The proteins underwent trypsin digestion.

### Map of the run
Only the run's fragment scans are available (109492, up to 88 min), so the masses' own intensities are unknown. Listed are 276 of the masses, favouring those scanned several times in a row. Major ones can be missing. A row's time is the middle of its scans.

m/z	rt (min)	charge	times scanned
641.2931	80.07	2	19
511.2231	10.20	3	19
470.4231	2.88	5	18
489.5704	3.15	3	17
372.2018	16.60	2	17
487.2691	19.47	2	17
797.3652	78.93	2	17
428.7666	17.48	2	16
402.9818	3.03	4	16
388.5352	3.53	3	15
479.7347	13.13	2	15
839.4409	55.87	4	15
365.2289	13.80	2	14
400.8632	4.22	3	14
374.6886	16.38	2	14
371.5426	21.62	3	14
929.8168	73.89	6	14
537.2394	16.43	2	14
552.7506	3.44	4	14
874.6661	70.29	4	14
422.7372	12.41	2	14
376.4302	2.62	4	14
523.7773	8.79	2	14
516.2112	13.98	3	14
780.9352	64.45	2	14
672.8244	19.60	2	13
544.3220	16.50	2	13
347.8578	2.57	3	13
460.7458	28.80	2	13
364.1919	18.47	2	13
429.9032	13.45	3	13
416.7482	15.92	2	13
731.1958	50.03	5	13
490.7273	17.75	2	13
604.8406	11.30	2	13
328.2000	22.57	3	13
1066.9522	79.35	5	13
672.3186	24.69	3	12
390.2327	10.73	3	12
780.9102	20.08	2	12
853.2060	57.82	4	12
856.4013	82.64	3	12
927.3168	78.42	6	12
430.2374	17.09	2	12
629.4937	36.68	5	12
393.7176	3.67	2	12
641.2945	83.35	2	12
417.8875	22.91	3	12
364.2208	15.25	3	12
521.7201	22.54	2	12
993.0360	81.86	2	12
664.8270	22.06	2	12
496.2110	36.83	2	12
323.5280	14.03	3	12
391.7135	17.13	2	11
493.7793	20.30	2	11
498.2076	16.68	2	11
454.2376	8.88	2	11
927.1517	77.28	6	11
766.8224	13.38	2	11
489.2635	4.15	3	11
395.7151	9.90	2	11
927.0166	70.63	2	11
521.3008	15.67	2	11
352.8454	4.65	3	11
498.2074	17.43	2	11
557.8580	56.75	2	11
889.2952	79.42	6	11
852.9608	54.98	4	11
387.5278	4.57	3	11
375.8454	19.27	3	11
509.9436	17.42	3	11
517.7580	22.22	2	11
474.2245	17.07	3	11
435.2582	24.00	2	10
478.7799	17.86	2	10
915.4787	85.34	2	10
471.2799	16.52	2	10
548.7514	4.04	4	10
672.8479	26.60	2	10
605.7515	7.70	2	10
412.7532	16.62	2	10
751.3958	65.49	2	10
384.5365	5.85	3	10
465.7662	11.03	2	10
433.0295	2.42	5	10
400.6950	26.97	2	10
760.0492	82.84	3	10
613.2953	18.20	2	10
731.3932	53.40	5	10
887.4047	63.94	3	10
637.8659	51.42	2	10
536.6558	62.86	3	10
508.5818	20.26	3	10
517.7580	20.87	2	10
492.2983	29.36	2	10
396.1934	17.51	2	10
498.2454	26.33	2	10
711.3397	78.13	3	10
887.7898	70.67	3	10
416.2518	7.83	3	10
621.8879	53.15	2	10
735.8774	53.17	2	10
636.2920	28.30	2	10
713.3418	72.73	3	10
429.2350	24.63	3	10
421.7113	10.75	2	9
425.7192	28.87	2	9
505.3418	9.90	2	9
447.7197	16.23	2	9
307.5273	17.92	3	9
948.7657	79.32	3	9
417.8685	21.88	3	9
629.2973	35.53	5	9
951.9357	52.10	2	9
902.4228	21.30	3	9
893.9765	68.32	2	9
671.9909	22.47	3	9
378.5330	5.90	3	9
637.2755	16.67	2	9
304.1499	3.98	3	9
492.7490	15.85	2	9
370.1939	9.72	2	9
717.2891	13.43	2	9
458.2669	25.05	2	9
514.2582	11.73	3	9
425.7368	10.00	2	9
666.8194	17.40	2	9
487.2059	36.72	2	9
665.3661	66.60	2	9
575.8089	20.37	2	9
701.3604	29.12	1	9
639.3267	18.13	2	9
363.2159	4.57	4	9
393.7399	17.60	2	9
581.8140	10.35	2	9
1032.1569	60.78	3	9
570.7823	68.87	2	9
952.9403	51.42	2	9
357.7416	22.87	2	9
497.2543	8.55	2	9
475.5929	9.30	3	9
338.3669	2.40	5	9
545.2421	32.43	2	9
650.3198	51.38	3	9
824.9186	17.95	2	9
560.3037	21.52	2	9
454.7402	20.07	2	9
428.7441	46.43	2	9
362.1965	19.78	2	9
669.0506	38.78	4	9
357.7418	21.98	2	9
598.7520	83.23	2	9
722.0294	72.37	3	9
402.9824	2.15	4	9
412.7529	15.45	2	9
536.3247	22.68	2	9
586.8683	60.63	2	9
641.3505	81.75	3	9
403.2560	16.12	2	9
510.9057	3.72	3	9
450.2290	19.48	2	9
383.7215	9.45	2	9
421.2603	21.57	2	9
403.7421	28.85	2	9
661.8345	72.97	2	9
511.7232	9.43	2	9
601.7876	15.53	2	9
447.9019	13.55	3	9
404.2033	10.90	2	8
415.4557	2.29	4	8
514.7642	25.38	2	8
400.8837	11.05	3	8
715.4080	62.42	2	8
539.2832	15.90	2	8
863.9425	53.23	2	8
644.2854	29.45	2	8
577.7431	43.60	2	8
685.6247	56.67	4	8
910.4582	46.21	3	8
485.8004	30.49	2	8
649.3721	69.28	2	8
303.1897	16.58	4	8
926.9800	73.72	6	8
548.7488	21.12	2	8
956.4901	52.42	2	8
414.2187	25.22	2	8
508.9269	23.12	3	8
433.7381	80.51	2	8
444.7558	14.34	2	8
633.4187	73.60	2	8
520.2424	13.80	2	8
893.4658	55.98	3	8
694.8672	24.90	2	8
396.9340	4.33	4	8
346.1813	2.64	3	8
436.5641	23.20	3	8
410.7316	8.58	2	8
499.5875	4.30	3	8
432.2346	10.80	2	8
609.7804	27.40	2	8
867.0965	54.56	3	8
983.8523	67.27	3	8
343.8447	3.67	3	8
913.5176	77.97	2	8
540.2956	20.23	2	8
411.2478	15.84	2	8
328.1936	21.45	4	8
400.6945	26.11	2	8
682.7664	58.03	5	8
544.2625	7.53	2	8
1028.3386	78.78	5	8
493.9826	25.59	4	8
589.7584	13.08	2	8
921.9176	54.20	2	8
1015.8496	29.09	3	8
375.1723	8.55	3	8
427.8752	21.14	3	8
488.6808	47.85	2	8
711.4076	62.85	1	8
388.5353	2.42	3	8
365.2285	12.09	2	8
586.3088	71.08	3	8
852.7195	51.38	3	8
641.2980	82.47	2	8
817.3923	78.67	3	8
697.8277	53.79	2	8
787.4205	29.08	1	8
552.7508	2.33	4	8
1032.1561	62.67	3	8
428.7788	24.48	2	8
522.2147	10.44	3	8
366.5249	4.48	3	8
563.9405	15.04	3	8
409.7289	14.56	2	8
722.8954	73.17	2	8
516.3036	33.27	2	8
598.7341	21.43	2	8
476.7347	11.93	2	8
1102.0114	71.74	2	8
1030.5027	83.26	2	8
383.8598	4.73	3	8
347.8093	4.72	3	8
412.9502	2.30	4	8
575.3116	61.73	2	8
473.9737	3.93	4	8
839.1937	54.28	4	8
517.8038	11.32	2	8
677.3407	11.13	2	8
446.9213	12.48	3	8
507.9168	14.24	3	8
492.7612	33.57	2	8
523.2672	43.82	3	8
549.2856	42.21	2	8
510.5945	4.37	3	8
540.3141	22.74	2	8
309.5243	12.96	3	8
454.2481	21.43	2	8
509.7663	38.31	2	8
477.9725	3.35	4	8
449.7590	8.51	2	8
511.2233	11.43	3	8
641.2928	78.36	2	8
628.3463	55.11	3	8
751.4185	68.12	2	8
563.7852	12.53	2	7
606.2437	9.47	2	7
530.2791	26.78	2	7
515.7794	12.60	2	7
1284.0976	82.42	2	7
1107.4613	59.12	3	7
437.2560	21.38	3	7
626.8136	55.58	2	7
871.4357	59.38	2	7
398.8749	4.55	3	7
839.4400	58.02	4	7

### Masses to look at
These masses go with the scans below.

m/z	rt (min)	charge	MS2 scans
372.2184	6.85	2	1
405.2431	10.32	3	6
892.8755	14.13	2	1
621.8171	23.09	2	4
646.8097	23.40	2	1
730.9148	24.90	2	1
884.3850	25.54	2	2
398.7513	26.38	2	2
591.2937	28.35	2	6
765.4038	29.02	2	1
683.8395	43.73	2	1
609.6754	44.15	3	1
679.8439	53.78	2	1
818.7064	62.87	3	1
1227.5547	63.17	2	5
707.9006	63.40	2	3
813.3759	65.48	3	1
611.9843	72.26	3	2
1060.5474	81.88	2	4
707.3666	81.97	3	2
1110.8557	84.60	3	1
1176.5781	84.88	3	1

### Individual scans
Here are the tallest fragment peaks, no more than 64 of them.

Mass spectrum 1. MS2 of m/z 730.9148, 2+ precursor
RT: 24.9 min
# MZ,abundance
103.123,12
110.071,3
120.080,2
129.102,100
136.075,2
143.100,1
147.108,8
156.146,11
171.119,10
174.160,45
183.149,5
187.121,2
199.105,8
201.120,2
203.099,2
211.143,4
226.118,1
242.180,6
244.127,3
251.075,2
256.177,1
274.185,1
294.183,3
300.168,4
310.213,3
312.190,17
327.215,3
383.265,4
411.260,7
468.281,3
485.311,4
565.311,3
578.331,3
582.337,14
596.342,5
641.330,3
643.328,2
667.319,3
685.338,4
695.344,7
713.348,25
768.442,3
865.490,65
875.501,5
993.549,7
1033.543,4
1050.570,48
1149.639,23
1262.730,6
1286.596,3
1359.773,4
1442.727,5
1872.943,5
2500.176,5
Peptide matches:
- TPIRFAQTQALSK	uncertain, 50%
Peak labels:
mz,ion
129.102,y1-H2O
1149.639,y10
312.190,b3
199.105,b2
993.549,y9
1262.730,y11
1359.773,y12
294.183,b3-H2O
120.080,immonium F

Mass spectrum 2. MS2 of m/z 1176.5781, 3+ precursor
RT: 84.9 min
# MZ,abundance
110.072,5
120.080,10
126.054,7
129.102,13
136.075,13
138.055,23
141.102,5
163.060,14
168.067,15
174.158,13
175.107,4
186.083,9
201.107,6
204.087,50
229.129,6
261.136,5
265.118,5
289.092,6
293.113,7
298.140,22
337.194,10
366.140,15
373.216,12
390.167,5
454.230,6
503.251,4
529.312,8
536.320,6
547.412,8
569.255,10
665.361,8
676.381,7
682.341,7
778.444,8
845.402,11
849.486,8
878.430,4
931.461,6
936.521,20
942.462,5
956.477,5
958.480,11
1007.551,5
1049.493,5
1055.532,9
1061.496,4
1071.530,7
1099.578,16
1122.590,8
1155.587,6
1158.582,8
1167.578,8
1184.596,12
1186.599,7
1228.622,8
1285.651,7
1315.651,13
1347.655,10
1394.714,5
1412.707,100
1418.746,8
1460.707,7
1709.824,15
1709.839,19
Peptide matches:
- EYPIPENIDIYLLDEPAEPSEYSALEYVVR as its M+1 isotope	secure, 99%
Peak labels:
mz,ion
1412.707,y12
298.140,internal EPA
936.521,y8
1709.839,y15
1099.578,y9
136.075,immonium Y
1315.651,y11
1184.596,b10
569.255,internal PENID
1347.655,b11
778.444,y6
665.361,y5
849.486,y7
1228.622,y10
682.341,internal PENIDI
293.113,b2
536.320,y4
454.230,internal IPEN
390.167,b3
956.477,b8
265.118,a2
503.251,b4

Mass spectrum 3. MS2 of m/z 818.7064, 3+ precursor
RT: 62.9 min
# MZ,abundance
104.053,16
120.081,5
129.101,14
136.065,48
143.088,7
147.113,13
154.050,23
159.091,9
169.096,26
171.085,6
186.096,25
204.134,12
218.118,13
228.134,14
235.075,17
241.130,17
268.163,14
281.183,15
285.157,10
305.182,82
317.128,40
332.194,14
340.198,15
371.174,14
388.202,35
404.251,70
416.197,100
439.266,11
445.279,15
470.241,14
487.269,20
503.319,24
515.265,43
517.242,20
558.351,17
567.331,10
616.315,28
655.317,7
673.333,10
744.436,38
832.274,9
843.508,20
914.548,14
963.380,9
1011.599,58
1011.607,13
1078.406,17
Peptide matches:
- SM[+15.9949]PSDNSGGYNADMPAVWLLNAK	favoured, 80%
- SMPSDNSGGYNADM[+15.9949]PAVWLLNAK	outside chance, 5%
The fragments leave the site open.
Peak labels (top candidate):
mz,ion
1011.599,y9
744.436,y6
843.508,y7
235.075,b2
104.053,immonium M
445.279,y4
129.101,y1-H2O
332.194,y3
914.548,y8
147.113,y1
567.331,internal PAVWL
159.091,immonium W
832.274,b9-NH3

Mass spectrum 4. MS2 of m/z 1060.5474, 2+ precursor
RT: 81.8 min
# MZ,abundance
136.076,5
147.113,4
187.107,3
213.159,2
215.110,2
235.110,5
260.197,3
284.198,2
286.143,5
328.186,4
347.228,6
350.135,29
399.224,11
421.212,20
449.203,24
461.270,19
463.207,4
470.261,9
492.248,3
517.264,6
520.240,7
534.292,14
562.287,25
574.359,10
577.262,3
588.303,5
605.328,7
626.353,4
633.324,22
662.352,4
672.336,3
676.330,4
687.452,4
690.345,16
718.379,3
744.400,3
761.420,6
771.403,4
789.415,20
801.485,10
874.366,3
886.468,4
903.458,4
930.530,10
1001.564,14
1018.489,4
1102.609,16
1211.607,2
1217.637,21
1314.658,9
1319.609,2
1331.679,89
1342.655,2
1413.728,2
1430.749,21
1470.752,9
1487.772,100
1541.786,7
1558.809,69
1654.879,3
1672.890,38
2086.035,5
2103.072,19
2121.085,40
Peptide matches:
- YADVLAGVNDTAENLINSIK	secure, 99%
Peak labels:
mz,ion
1487.772,y14
1331.679,y12
1558.809,y15
350.135,b3
562.287,b5
449.203,b4
633.324,b6
1430.749,y13
1217.637,y11
789.415,b8
421.212,a4
461.270,y4
690.345,b7
1102.609,y10
1001.564,y9
534.292,a5
399.224,internal ADVL
930.530,y8
801.485,y7
574.359,y5
470.261,internal ENLI
1470.752,y14-NH3
1314.658,y12-NH3
605.328,a6
1541.786,y15-NH3
347.228,y3
761.420,a8
136.076,immonium Y
235.110,b2
147.113,y1
328.186,internal DVL
771.403,b8-H2O
662.352,a7
903.458,b9
1018.489,b10
672.336,b7-H2O
1654.879,y16-NH3
260.197,y2
1413.728,y13-NH3
1319.609,b13
213.159,internal VL
284.198,internal VLA

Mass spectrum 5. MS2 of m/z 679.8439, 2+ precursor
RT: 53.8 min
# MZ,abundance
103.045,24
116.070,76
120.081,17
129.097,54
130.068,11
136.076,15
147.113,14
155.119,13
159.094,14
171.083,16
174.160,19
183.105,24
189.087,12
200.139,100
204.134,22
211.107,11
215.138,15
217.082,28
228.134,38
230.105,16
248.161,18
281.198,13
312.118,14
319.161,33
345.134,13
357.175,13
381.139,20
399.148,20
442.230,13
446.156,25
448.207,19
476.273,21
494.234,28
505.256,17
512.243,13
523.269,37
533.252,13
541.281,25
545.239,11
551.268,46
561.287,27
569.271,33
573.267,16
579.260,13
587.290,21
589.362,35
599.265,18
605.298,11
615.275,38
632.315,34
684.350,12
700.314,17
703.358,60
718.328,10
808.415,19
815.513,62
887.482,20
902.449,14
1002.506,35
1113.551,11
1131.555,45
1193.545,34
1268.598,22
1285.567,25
Peptide matches:
- NLEDAIAALEN[+0.9840]GK	secure, 99%
Peak labels:
mz,ion
200.139,a2
703.358,y7
1131.555,y11
228.134,b2
1002.506,y10
632.315,y6
319.161,y3
561.287,y5
204.134,y2
887.482,y9
448.207,y4
147.113,y1
357.175,b3
1113.551,y11-H2O
211.107,b2-NH3

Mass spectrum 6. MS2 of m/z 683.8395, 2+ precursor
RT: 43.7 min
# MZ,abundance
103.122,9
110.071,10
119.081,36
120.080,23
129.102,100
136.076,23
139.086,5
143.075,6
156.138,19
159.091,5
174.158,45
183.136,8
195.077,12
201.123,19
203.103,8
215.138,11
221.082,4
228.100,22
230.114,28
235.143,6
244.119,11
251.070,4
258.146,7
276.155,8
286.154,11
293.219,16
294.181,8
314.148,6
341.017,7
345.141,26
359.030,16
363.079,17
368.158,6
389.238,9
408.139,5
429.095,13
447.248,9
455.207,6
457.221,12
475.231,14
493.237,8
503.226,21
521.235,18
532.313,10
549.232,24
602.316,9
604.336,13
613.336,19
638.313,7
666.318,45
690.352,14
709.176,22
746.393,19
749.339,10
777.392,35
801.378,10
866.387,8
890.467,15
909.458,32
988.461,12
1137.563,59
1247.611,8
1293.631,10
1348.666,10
Peptide matches:
- TQDLYDELIEK	secure, 99%
Peak labels:
mz,ion
129.102,y1-H2O
1137.563,y9
909.458,y7
230.114,b2
345.141,b3
136.076,immonium Y
746.393,y6
389.238,y3
276.155,y2
1247.611,y10-H2O
258.146,y2-H2O
408.139,internal YDE

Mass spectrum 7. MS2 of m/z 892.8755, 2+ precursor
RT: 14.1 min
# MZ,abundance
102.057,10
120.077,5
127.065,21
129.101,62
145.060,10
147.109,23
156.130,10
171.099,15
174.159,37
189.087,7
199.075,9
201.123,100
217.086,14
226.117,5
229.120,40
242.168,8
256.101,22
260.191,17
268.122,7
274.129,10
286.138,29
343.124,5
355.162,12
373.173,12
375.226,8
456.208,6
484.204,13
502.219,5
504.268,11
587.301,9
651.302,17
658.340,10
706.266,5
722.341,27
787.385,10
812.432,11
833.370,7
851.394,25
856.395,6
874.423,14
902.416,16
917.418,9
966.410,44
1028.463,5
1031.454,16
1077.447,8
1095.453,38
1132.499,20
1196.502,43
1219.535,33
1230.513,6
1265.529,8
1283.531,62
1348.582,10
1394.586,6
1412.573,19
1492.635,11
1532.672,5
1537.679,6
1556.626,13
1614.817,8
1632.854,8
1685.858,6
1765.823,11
Peptide matches:
- DIGSESTEDQ[+0.9840]AM[+15.9949]EDIK	secure, 99%
Peak labels:
mz,ion
201.123,a2
129.101,y1-H2O
1283.531,y11
966.410,y8
1196.502,y10
229.120,b2
1095.453,y9
1219.535,y11-CH4SO
286.138,b3
722.341,y6
851.394,y7
1132.499,y10-CH4SO
1412.573,y12
651.302,y5
902.416,y8-CH4SO
1031.454,y9-CH4SO
484.204,b5-H2O
1556.626,y14
373.173,b4
355.162,b4-H2O
1492.635,y14-CH4SO
504.268,y4
787.385,y7-CH4SO
102.057,immonium E
1348.582,y12-CH4SO
658.340,y6-CH4SO
145.060,internal GS
587.301,y5-CH4SO
375.226,y3
1077.447,y9-H2O
1265.529,y11-H2O
189.087,internal ST
833.370,y7-H2O
502.219,b5

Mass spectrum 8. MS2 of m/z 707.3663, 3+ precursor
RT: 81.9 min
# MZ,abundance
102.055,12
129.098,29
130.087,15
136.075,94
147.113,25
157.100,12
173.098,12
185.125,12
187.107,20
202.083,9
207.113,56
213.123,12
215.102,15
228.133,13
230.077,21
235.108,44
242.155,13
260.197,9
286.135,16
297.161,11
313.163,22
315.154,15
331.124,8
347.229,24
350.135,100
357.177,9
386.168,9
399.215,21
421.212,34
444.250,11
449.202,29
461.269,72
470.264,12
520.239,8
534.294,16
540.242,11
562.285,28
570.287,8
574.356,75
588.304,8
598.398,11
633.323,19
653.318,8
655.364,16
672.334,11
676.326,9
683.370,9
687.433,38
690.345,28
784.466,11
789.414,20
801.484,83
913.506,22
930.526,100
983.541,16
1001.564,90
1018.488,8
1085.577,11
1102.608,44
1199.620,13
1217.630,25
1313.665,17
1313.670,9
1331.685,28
The same neutral mass as scan 4, at another charge and at about the same time. The peaks in common include that scan's y4, y5, y7, y8, y9, y10, y11 and y12.
Peptide matches:
- YADVLAGVNDTAENLINSIK	secure, 99%
Peak labels:
mz,ion
930.526,y8
350.135,b3
136.075,immonium Y
1001.564,y9
801.484,y7
574.356,y5
461.269,y4
207.113,a2
235.108,b2
1102.608,y10
687.433,y6
449.202,b4
562.285,b5
690.345,b7
1331.685,y12
147.113,y1
1217.630,y11
347.229,y3
913.506,y8-NH3
230.077,internal ND
789.414,b8
187.107,internal DV-CO
633.323,b6
534.294,a5
130.087,y1-NH3
215.102,internal DV
228.133,internal NL
1199.620,y11-H2O
470.264,internal ENLI
102.055,immonium E
444.250,y4-NH3
672.334,b7-H2O
1085.577,y10-NH3
357.177,internal ENL
260.197,y2
1313.670,y12-H2O
202.083,internal NS
386.168,internal GVND
1018.488,b10
331.124,internal NDT

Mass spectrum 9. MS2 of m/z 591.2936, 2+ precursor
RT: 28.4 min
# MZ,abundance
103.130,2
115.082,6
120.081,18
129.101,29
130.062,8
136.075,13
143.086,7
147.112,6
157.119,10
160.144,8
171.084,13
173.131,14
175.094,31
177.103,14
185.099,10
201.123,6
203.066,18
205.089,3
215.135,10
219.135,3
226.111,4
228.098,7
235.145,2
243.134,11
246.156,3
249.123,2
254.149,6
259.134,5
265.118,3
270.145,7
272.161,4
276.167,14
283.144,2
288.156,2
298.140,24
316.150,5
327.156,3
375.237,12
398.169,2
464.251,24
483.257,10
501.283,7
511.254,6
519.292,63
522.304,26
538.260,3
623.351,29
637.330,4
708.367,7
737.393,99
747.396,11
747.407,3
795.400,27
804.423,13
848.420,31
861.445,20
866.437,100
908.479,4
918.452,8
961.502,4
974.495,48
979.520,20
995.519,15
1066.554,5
Peptide matches:
- DSLENTFVTR	secure, 99%
Peak labels:
mz,ion
866.437,y7
737.393,y6
848.420,y7-H2O
623.351,y5
522.304,y4
298.140,b3-H2O
979.520,y8
120.081,immonium F
203.066,b2
276.167,y2
375.237,y3
243.134,internal LE
201.123,internal SL
1066.554,y9
316.150,b3
961.502,y8-H2O
288.156,a3
249.123,internal TF

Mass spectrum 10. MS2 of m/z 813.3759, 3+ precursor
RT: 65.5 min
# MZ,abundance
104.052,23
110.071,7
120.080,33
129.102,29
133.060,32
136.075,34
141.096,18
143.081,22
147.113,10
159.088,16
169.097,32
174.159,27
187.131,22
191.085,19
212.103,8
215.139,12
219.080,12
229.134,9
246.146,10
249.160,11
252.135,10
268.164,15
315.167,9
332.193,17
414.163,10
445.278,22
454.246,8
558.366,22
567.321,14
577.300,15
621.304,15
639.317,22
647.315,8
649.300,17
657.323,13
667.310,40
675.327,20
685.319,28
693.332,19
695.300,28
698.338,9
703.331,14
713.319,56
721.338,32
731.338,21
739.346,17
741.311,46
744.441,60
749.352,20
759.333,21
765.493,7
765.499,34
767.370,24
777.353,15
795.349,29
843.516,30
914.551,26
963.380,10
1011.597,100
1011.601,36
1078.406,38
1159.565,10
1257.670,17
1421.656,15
Peptide matches:
- SMPSDNSGGYNADMPAVWLLNAK	probable, 90%
Peak labels:
mz,ion
1011.597,y9
744.441,y6
136.075,immonium Y
843.516,y7
129.102,y1-H2O
914.551,y8
104.052,immonium M
558.366,y5
445.278,y4
191.085,a2
1257.670,y11
332.193,y3
268.164,internal PAV
219.080,b2
414.163,internal PSDN
147.113,y1
315.167,y3-NH3
454.246,internal PAVW

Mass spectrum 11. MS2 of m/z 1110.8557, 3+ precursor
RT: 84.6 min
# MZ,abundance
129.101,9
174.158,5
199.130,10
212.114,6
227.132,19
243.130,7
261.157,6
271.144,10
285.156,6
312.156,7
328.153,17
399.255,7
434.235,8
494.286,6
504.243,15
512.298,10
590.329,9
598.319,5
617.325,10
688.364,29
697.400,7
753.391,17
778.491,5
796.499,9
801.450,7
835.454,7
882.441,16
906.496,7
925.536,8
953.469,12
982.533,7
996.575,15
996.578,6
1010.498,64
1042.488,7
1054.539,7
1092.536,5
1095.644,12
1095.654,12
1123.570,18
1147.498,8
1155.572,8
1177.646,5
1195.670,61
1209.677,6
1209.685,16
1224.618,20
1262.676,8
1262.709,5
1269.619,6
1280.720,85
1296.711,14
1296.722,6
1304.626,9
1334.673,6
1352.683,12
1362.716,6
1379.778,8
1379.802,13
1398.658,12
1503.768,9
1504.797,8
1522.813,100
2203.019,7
Peptide matches:
- VGEGPFPTEQLNEYGDMLQTIGAEYGVTTGR as its M+1 isotope	probable, 90%
Peak labels:
mz,ion
1010.498,y10
1224.618,y12
1123.570,y11
753.391,y7
328.153,internal PTE
882.441,y8
953.469,y9
1352.683,y13
1398.658,b13
590.329,y6
129.101,a2
1155.572,b11
434.235,y4
1042.488,b10
1334.673,y13-H2O
1269.619,b12

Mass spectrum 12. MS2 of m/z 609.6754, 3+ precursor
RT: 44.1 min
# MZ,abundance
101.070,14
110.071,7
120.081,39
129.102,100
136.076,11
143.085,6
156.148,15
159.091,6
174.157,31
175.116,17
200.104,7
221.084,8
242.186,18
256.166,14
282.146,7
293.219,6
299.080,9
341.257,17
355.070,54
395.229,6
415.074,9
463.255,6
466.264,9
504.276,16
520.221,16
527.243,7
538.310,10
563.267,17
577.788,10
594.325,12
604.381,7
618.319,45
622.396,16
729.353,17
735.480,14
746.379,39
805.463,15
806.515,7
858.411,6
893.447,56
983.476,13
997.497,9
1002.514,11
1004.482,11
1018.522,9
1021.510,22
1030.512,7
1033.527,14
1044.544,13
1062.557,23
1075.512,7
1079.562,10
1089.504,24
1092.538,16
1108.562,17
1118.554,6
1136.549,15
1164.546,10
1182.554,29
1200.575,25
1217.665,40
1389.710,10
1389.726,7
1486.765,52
Peptide matches:
- LKVPPSIAQFQNTLDR	secure, 99%
Peak labels:
mz,ion
893.447,y7
1486.765,y13
618.319,y5
746.379,y6
120.081,immonium F
1021.510,y8
242.186,b2
175.116,y1
729.353,y6-NH3
341.257,b3
504.276,y4
1092.538,y9
622.396,b6
735.480,b7
101.070,immonium Q
594.325,internal PPSIAQ
1004.482,y8-NH3
1389.710,y12
466.264,internal PPSIA
604.381,b6-H2O
806.515,b8
282.146,internal PPS
1075.512,y9-NH3
395.229,internal PPSI

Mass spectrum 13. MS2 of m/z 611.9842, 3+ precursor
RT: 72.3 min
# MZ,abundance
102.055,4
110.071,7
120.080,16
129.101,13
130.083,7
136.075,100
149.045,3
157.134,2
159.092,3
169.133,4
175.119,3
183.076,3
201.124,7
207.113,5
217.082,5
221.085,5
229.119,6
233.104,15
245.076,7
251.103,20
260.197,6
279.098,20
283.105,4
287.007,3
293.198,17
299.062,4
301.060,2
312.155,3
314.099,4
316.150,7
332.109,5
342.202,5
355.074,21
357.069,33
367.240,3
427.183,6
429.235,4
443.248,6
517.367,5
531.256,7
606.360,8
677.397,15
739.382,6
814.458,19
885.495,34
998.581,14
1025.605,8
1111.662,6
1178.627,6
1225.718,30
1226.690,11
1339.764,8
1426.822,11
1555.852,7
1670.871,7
Peptide matches:
- YDESIDLIAHAAGAFLK	secure, 99%
Peak labels:
mz,ion
136.075,immonium Y
885.495,y9
251.103,a2
279.098,b2
814.458,y8
120.080,immonium F
677.397,y7
998.581,y10
129.101,y1-H2O
1426.822,y14
1226.690,y12
606.360,y6
1339.764,y13
201.124,internal SI
1555.852,y15
110.071,immonium H
316.150,internal SID
1670.871,y16
245.076,internal DE
260.197,y2
1111.662,y11
229.119,internal ID
443.248,y9 2+
332.109,internal DES
217.082,internal ES
342.202,internal IDL
102.055,immonium E
314.099,internal DES-H2O
429.235,internal SIDL

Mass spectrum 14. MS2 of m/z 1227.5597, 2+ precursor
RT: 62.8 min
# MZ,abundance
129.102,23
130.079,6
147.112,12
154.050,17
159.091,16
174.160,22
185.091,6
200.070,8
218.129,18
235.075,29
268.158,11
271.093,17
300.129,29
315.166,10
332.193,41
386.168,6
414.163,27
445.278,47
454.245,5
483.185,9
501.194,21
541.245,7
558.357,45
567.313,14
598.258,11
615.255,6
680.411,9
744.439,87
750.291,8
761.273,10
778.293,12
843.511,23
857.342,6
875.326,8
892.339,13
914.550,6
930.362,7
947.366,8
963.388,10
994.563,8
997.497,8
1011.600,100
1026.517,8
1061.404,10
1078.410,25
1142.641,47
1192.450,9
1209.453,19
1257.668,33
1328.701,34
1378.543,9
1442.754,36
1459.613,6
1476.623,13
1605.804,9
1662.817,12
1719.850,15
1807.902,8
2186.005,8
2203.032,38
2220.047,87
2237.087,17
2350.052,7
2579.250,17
Against scan 10, this peptide measures about 16.00 Da heavier. The peaks in common include that scan's y3, y4, y5, y6, y7, y8, y9 and y11. Shifted by that mass: that scan's b2 to 235.075.
Peptide matches:
- SM[+15.9949]PSDNSGGYNADMPAVWLLNAK	secure, 99%
Peak labels:
mz,ion
1011.600,y9
744.439,y6
2220.047,y21
445.278,y4
1142.641,y10
558.357,y5
332.193,y3
2203.032,y21-NH3
1442.754,y13
1328.701,y12
1257.668,y11
235.075,b2
414.163,internal PSDN
843.511,y7
129.102,y1-H2O
501.194,internal PSDNS
159.091,immonium W
1719.850,y16
147.112,y1
1662.817,y15
315.166,y3-NH3
1605.804,y14
680.411,internal PAVWLL
994.563,y9-NH3
2350.052,y22-NH3
185.091,internal PS
914.550,y8
454.245,internal PAVW

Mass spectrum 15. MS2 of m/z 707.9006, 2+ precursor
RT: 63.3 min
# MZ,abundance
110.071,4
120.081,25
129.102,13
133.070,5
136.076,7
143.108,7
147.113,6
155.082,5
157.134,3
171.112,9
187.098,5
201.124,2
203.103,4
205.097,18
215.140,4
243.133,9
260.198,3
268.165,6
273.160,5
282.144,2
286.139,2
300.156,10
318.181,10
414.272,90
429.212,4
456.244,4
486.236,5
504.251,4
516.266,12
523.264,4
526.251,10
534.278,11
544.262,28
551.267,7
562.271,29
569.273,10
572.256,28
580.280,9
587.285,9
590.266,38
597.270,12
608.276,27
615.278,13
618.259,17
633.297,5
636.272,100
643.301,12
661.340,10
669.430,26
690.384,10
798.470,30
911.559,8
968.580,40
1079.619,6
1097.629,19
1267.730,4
Peptide matches:
- FGLEGLEGVVPGIK	secure, 99%
Peak labels:
mz,ion
414.272,y4
968.580,y10
798.470,y8
669.430,y7
120.081,immonium F
1097.629,y11
205.097,b2
129.102,y1-H2O
300.156,internal GLE
318.181,b3
911.559,y9
268.165,internal PGI
147.113,y1
1079.619,y11-H2O
486.236,b5-H2O
504.251,b5
429.212,b4-H2O
1267.730,y13
260.198,y2
286.139,internal EGV
282.144,internal GLE-H2O

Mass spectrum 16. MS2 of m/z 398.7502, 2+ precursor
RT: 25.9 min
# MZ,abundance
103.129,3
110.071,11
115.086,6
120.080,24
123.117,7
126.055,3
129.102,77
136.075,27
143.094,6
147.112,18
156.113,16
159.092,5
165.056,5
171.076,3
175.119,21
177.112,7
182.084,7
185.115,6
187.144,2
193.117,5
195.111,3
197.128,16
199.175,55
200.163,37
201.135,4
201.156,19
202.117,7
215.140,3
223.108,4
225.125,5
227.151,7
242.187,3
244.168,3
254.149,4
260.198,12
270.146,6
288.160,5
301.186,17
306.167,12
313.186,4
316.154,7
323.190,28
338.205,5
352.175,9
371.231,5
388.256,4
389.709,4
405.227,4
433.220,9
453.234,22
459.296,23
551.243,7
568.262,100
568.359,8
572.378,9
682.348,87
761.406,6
Peptide matches:
- [-17.0265]-QIIQAIK	outside chance, 10%
- [-17.0265]-QILQAIK	outside chance, 10%
- [-17.0265]-QLLQALK	outside chance, 10%
- [-17.0265]-QILQALK	outside chance, 10%
The sequence fits with Ile and with Leu.
Peak labels (top candidate):
mz,ion
129.102,y1-H2O
459.296,y4
147.112,y1
197.128,a2
260.198,y2
572.378,y5
338.205,b3
225.125,b2
242.187,y2-H2O

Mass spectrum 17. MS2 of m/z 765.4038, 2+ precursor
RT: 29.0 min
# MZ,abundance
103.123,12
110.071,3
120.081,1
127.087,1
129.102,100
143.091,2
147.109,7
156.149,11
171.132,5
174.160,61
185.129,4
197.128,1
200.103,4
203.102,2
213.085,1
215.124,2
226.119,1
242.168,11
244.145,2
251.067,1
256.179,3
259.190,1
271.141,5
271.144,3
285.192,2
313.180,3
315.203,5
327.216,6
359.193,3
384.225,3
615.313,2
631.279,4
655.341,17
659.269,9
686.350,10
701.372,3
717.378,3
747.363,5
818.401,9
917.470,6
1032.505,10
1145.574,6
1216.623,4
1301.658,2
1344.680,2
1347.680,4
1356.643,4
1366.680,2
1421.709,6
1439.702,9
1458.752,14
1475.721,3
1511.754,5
Peptide matches:
- IAGAALDVYPNEPAK as its M+1 isotope	secure, 99%
Peak labels:
mz,ion
129.102,y1-H2O
655.341,y6
1032.505,y9
818.401,y7
917.470,y8
315.203,y3
1216.623,y11
185.129,b2
384.225,b5
1344.680,y13

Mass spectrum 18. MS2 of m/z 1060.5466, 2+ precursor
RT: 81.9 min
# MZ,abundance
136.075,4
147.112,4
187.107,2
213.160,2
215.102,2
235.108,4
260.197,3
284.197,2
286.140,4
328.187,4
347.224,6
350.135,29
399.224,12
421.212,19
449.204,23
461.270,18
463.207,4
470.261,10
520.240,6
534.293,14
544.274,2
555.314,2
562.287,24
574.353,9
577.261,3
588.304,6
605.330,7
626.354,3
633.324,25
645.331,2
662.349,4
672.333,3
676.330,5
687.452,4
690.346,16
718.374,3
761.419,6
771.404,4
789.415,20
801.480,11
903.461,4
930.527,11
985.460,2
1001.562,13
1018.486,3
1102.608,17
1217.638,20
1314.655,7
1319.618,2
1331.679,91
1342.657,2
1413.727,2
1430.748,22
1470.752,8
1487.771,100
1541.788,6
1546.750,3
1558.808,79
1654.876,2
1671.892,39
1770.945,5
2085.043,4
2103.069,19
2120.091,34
The same neutral mass as scan 8, at another charge and at about the same time. The peaks in common include scan 8's y4, y5, y7, y8, y9, y10, y11 and y12.
Peptide matches:
- YADVLAGVNDTAENLINSIK	secure, 99%
Peak labels:
mz,ion
1487.771,y14
1331.679,y12
1558.808,y15
1671.892,y16
2120.091,parent
350.135,b3
633.324,b6
562.287,b5
449.204,b4
1430.748,y13
1217.638,y11
789.415,b8
421.212,a4
461.270,y4
1102.608,y10
690.346,b7
534.293,a5
1001.562,y9
399.224,internal ADVL
930.527,y8
801.480,y7
470.261,internal ENLI
574.353,y5
1470.752,y14-NH3
1314.655,y12-NH3
605.330,a6
1541.788,y15-NH3
761.419,a8
1770.945,y17
136.075,immonium Y
771.404,b8-H2O
147.112,y1
328.187,internal DVL
903.461,b9
286.140,internal ADV
662.349,a7
235.108,b2
1018.486,b10
1546.750,b15
672.333,b7-H2O
260.197,y2
544.274,b5-H2O
213.160,internal VL
187.107,internal DV-CO
1413.727,y13-NH3
1319.618,b13
1654.876,y16-NH3
215.102,internal DV
284.197,internal VLA

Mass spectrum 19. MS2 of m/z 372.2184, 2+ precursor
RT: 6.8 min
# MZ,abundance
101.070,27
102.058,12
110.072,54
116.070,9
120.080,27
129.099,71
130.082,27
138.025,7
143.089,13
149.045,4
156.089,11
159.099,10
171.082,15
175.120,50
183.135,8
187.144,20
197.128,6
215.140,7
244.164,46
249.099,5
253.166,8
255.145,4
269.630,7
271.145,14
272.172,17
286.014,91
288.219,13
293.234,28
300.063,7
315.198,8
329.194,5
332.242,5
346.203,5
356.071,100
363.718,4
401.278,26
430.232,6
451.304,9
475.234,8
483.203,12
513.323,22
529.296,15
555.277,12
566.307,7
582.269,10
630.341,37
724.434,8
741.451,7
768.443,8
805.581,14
Peptide matches:
- ITVDAPK	secure, 98%
Peak labels:
mz,ion
244.164,y2
630.341,y6
187.144,a2
529.296,y5
315.198,y3
215.140,b2
430.232,y4
197.128,b2-H2O

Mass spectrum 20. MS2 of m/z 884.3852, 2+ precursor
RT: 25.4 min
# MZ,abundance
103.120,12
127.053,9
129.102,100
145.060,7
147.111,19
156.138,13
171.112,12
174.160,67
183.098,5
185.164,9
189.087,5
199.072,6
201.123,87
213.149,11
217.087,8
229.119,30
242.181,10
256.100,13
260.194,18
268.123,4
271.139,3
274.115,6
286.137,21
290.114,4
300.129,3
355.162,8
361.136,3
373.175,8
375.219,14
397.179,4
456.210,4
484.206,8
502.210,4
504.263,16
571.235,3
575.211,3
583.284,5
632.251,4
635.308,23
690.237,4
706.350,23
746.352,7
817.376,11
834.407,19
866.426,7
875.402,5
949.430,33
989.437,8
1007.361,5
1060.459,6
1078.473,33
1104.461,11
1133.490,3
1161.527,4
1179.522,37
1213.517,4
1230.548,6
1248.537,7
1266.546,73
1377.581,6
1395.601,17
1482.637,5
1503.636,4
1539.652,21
Against scan 7, this peptide measures about 16.98 Da lighter. Recurring here: scan 7's b2, b3, b4, b5, y3 and y4. Shifted by that mass: scan 7's y7 to 834.407, y8 to 949.430, y9 to 1078.473, y10 to 1179.522, y11 to 1266.546.
Peptide matches:
- DIGSESTEDQAMEDIK	secure, 99%
Peak labels:
mz,ion
129.102,y1-H2O
201.123,a2
1266.546,y11
1179.522,y10
1078.473,y9
949.430,y8
229.119,b2
635.308,y5
706.350,y6
1539.652,y14
286.137,b3
834.407,y7
147.111,y1
260.194,y2
1395.601,y12
504.263,y4
375.219,y3
171.112,internal IG
817.376,y7-NH3
484.206,b5-H2O
355.162,b4-H2O
373.175,b4
145.060,internal GS
1248.537,y11-H2O
1060.459,y9-H2O
1377.581,y12-H2O
1482.637,y13
189.087,internal ST
502.210,b5
1161.527,y10-H2O
361.136,internal GSES
571.235,b6-H2O

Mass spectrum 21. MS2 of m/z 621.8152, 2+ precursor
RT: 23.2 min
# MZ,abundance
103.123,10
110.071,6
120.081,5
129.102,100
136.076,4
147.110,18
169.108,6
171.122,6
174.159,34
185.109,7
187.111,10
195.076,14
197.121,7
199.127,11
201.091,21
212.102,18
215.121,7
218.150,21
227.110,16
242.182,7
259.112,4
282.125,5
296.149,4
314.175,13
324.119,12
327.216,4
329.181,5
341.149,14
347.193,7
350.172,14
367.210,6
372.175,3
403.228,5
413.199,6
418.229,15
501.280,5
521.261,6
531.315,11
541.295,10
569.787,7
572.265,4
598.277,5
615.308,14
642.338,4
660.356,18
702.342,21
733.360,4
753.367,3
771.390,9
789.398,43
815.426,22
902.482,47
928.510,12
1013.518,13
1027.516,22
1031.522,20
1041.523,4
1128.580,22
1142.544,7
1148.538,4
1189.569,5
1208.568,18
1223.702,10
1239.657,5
Peptide matches:
- NPEIEEIAEAK	secure, 99%
Peak labels:
mz,ion
129.102,y1-H2O
902.482,y8
789.398,y7
1128.580,y10
218.150,y2
1031.522,y9
660.356,y6
212.102,b2
147.110,y1
418.229,y4
341.149,b3
195.076,b2-NH3
1013.518,y9-H2O
324.119,b3-NH3
531.315,y5
771.390,y7-H2O
347.193,y3
329.181,y3-H2O
642.338,y6-H2O
372.175,internal EIE

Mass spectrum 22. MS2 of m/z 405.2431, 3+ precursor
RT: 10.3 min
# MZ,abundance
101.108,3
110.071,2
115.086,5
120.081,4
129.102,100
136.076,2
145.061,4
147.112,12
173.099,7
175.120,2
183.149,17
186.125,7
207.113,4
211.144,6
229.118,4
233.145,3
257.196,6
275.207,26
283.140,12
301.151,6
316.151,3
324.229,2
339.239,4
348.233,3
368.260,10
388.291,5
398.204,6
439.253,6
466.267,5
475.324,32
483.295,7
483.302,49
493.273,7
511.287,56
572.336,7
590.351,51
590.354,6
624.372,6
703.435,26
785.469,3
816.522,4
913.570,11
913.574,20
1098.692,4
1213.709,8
Peptide matches:
- N[+0.9840]GKPILDSIKK	secure, 99%
Peak labels:
mz,ion
129.102,y1-H2O
511.287,b5
590.351,y5
475.324,y4
703.435,y6
275.207,y2
183.149,internal PI-CO
147.112,y1
283.140,b3-H2O
913.570,y8
1213.709,parent
186.125,internal GK
572.336,y5-H2O
493.273,b5-H2O
483.295,a5
211.144,internal PI
301.151,b3
257.196,y2-H2O
624.372,b6
398.204,b4
439.253,internal PILD
388.291,y3
816.522,y7
1098.692,y10
229.118,internal LD
145.061,a2
339.239,internal KPI
316.151,internal LDS
101.108,immonium K
324.229,internal PIL

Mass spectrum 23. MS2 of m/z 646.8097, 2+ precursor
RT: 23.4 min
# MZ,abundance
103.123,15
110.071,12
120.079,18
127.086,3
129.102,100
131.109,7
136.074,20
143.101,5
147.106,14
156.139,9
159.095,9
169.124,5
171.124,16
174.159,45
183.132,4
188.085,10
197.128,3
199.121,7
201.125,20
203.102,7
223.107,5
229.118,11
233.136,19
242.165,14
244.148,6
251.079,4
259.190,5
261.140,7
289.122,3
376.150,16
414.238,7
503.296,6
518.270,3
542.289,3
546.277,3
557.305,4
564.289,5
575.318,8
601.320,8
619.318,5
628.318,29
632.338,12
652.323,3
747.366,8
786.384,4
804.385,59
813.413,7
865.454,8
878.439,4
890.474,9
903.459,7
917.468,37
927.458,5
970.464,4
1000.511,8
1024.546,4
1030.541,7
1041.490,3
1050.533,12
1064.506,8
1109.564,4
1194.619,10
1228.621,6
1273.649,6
Peptide matches:
- DIM[+15.9949]IGDEASAVR	secure, 99%
Peak labels:
mz,ion
804.385,y8
917.468,y9
201.125,a2
376.150,b3
632.338,y6
229.118,b2
747.366,y7
1064.506,y10
1000.511,y10-CH4SO
503.296,y5
786.384,y8-H2O

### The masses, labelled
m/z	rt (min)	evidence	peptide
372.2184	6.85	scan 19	ITVDAPK
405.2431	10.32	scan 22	N[+0.9840]GKPILDSIKK
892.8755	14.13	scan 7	DIGSESTEDQ[+0.9840]AM[+15.9949]EDIK
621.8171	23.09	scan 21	NPEIEEIAEAK
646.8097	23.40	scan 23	DIM[+15.9949]IGDEASAVR
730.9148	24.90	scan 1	TPIRFAQTQALSK (uncertain)
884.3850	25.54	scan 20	DIGSESTEDQAMEDIK
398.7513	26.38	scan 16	[-17.0265]-QIIQAIK (only a guess)
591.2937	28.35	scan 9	DSLENTFVTR
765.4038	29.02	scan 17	IAGAALDVYPNEPAK as its M+1 isotope
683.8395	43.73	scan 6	TQDLYDELIEK
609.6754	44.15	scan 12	LKVPPSIAQFQNTLDR
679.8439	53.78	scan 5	NLEDAIAALEN[+0.9840]GK
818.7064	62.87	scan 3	SM[+15.9949]PSDNSGGYNADMPAVWLLNAK (site uncertain)
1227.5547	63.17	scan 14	SM[+15.9949]PSDNSGGYNADMPAVWLLNAK
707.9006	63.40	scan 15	FGLEGLEGVVPGIK
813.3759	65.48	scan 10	SMPSDNSGGYNADMPAVWLLNAK
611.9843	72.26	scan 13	YDESIDLIAHAAGAFLK
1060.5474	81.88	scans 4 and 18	YADVLAGVNDTAENLINSIK
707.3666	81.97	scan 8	YADVLAGVNDTAENLINSIK
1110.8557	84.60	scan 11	VGEGPFPTEQLNEYGDMLQTIGAEYGVTTGR as its M+1 isotope
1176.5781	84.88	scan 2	EYPIPENIDIYLLDEPAEPSEYSALEYVVR as its M+1 isotope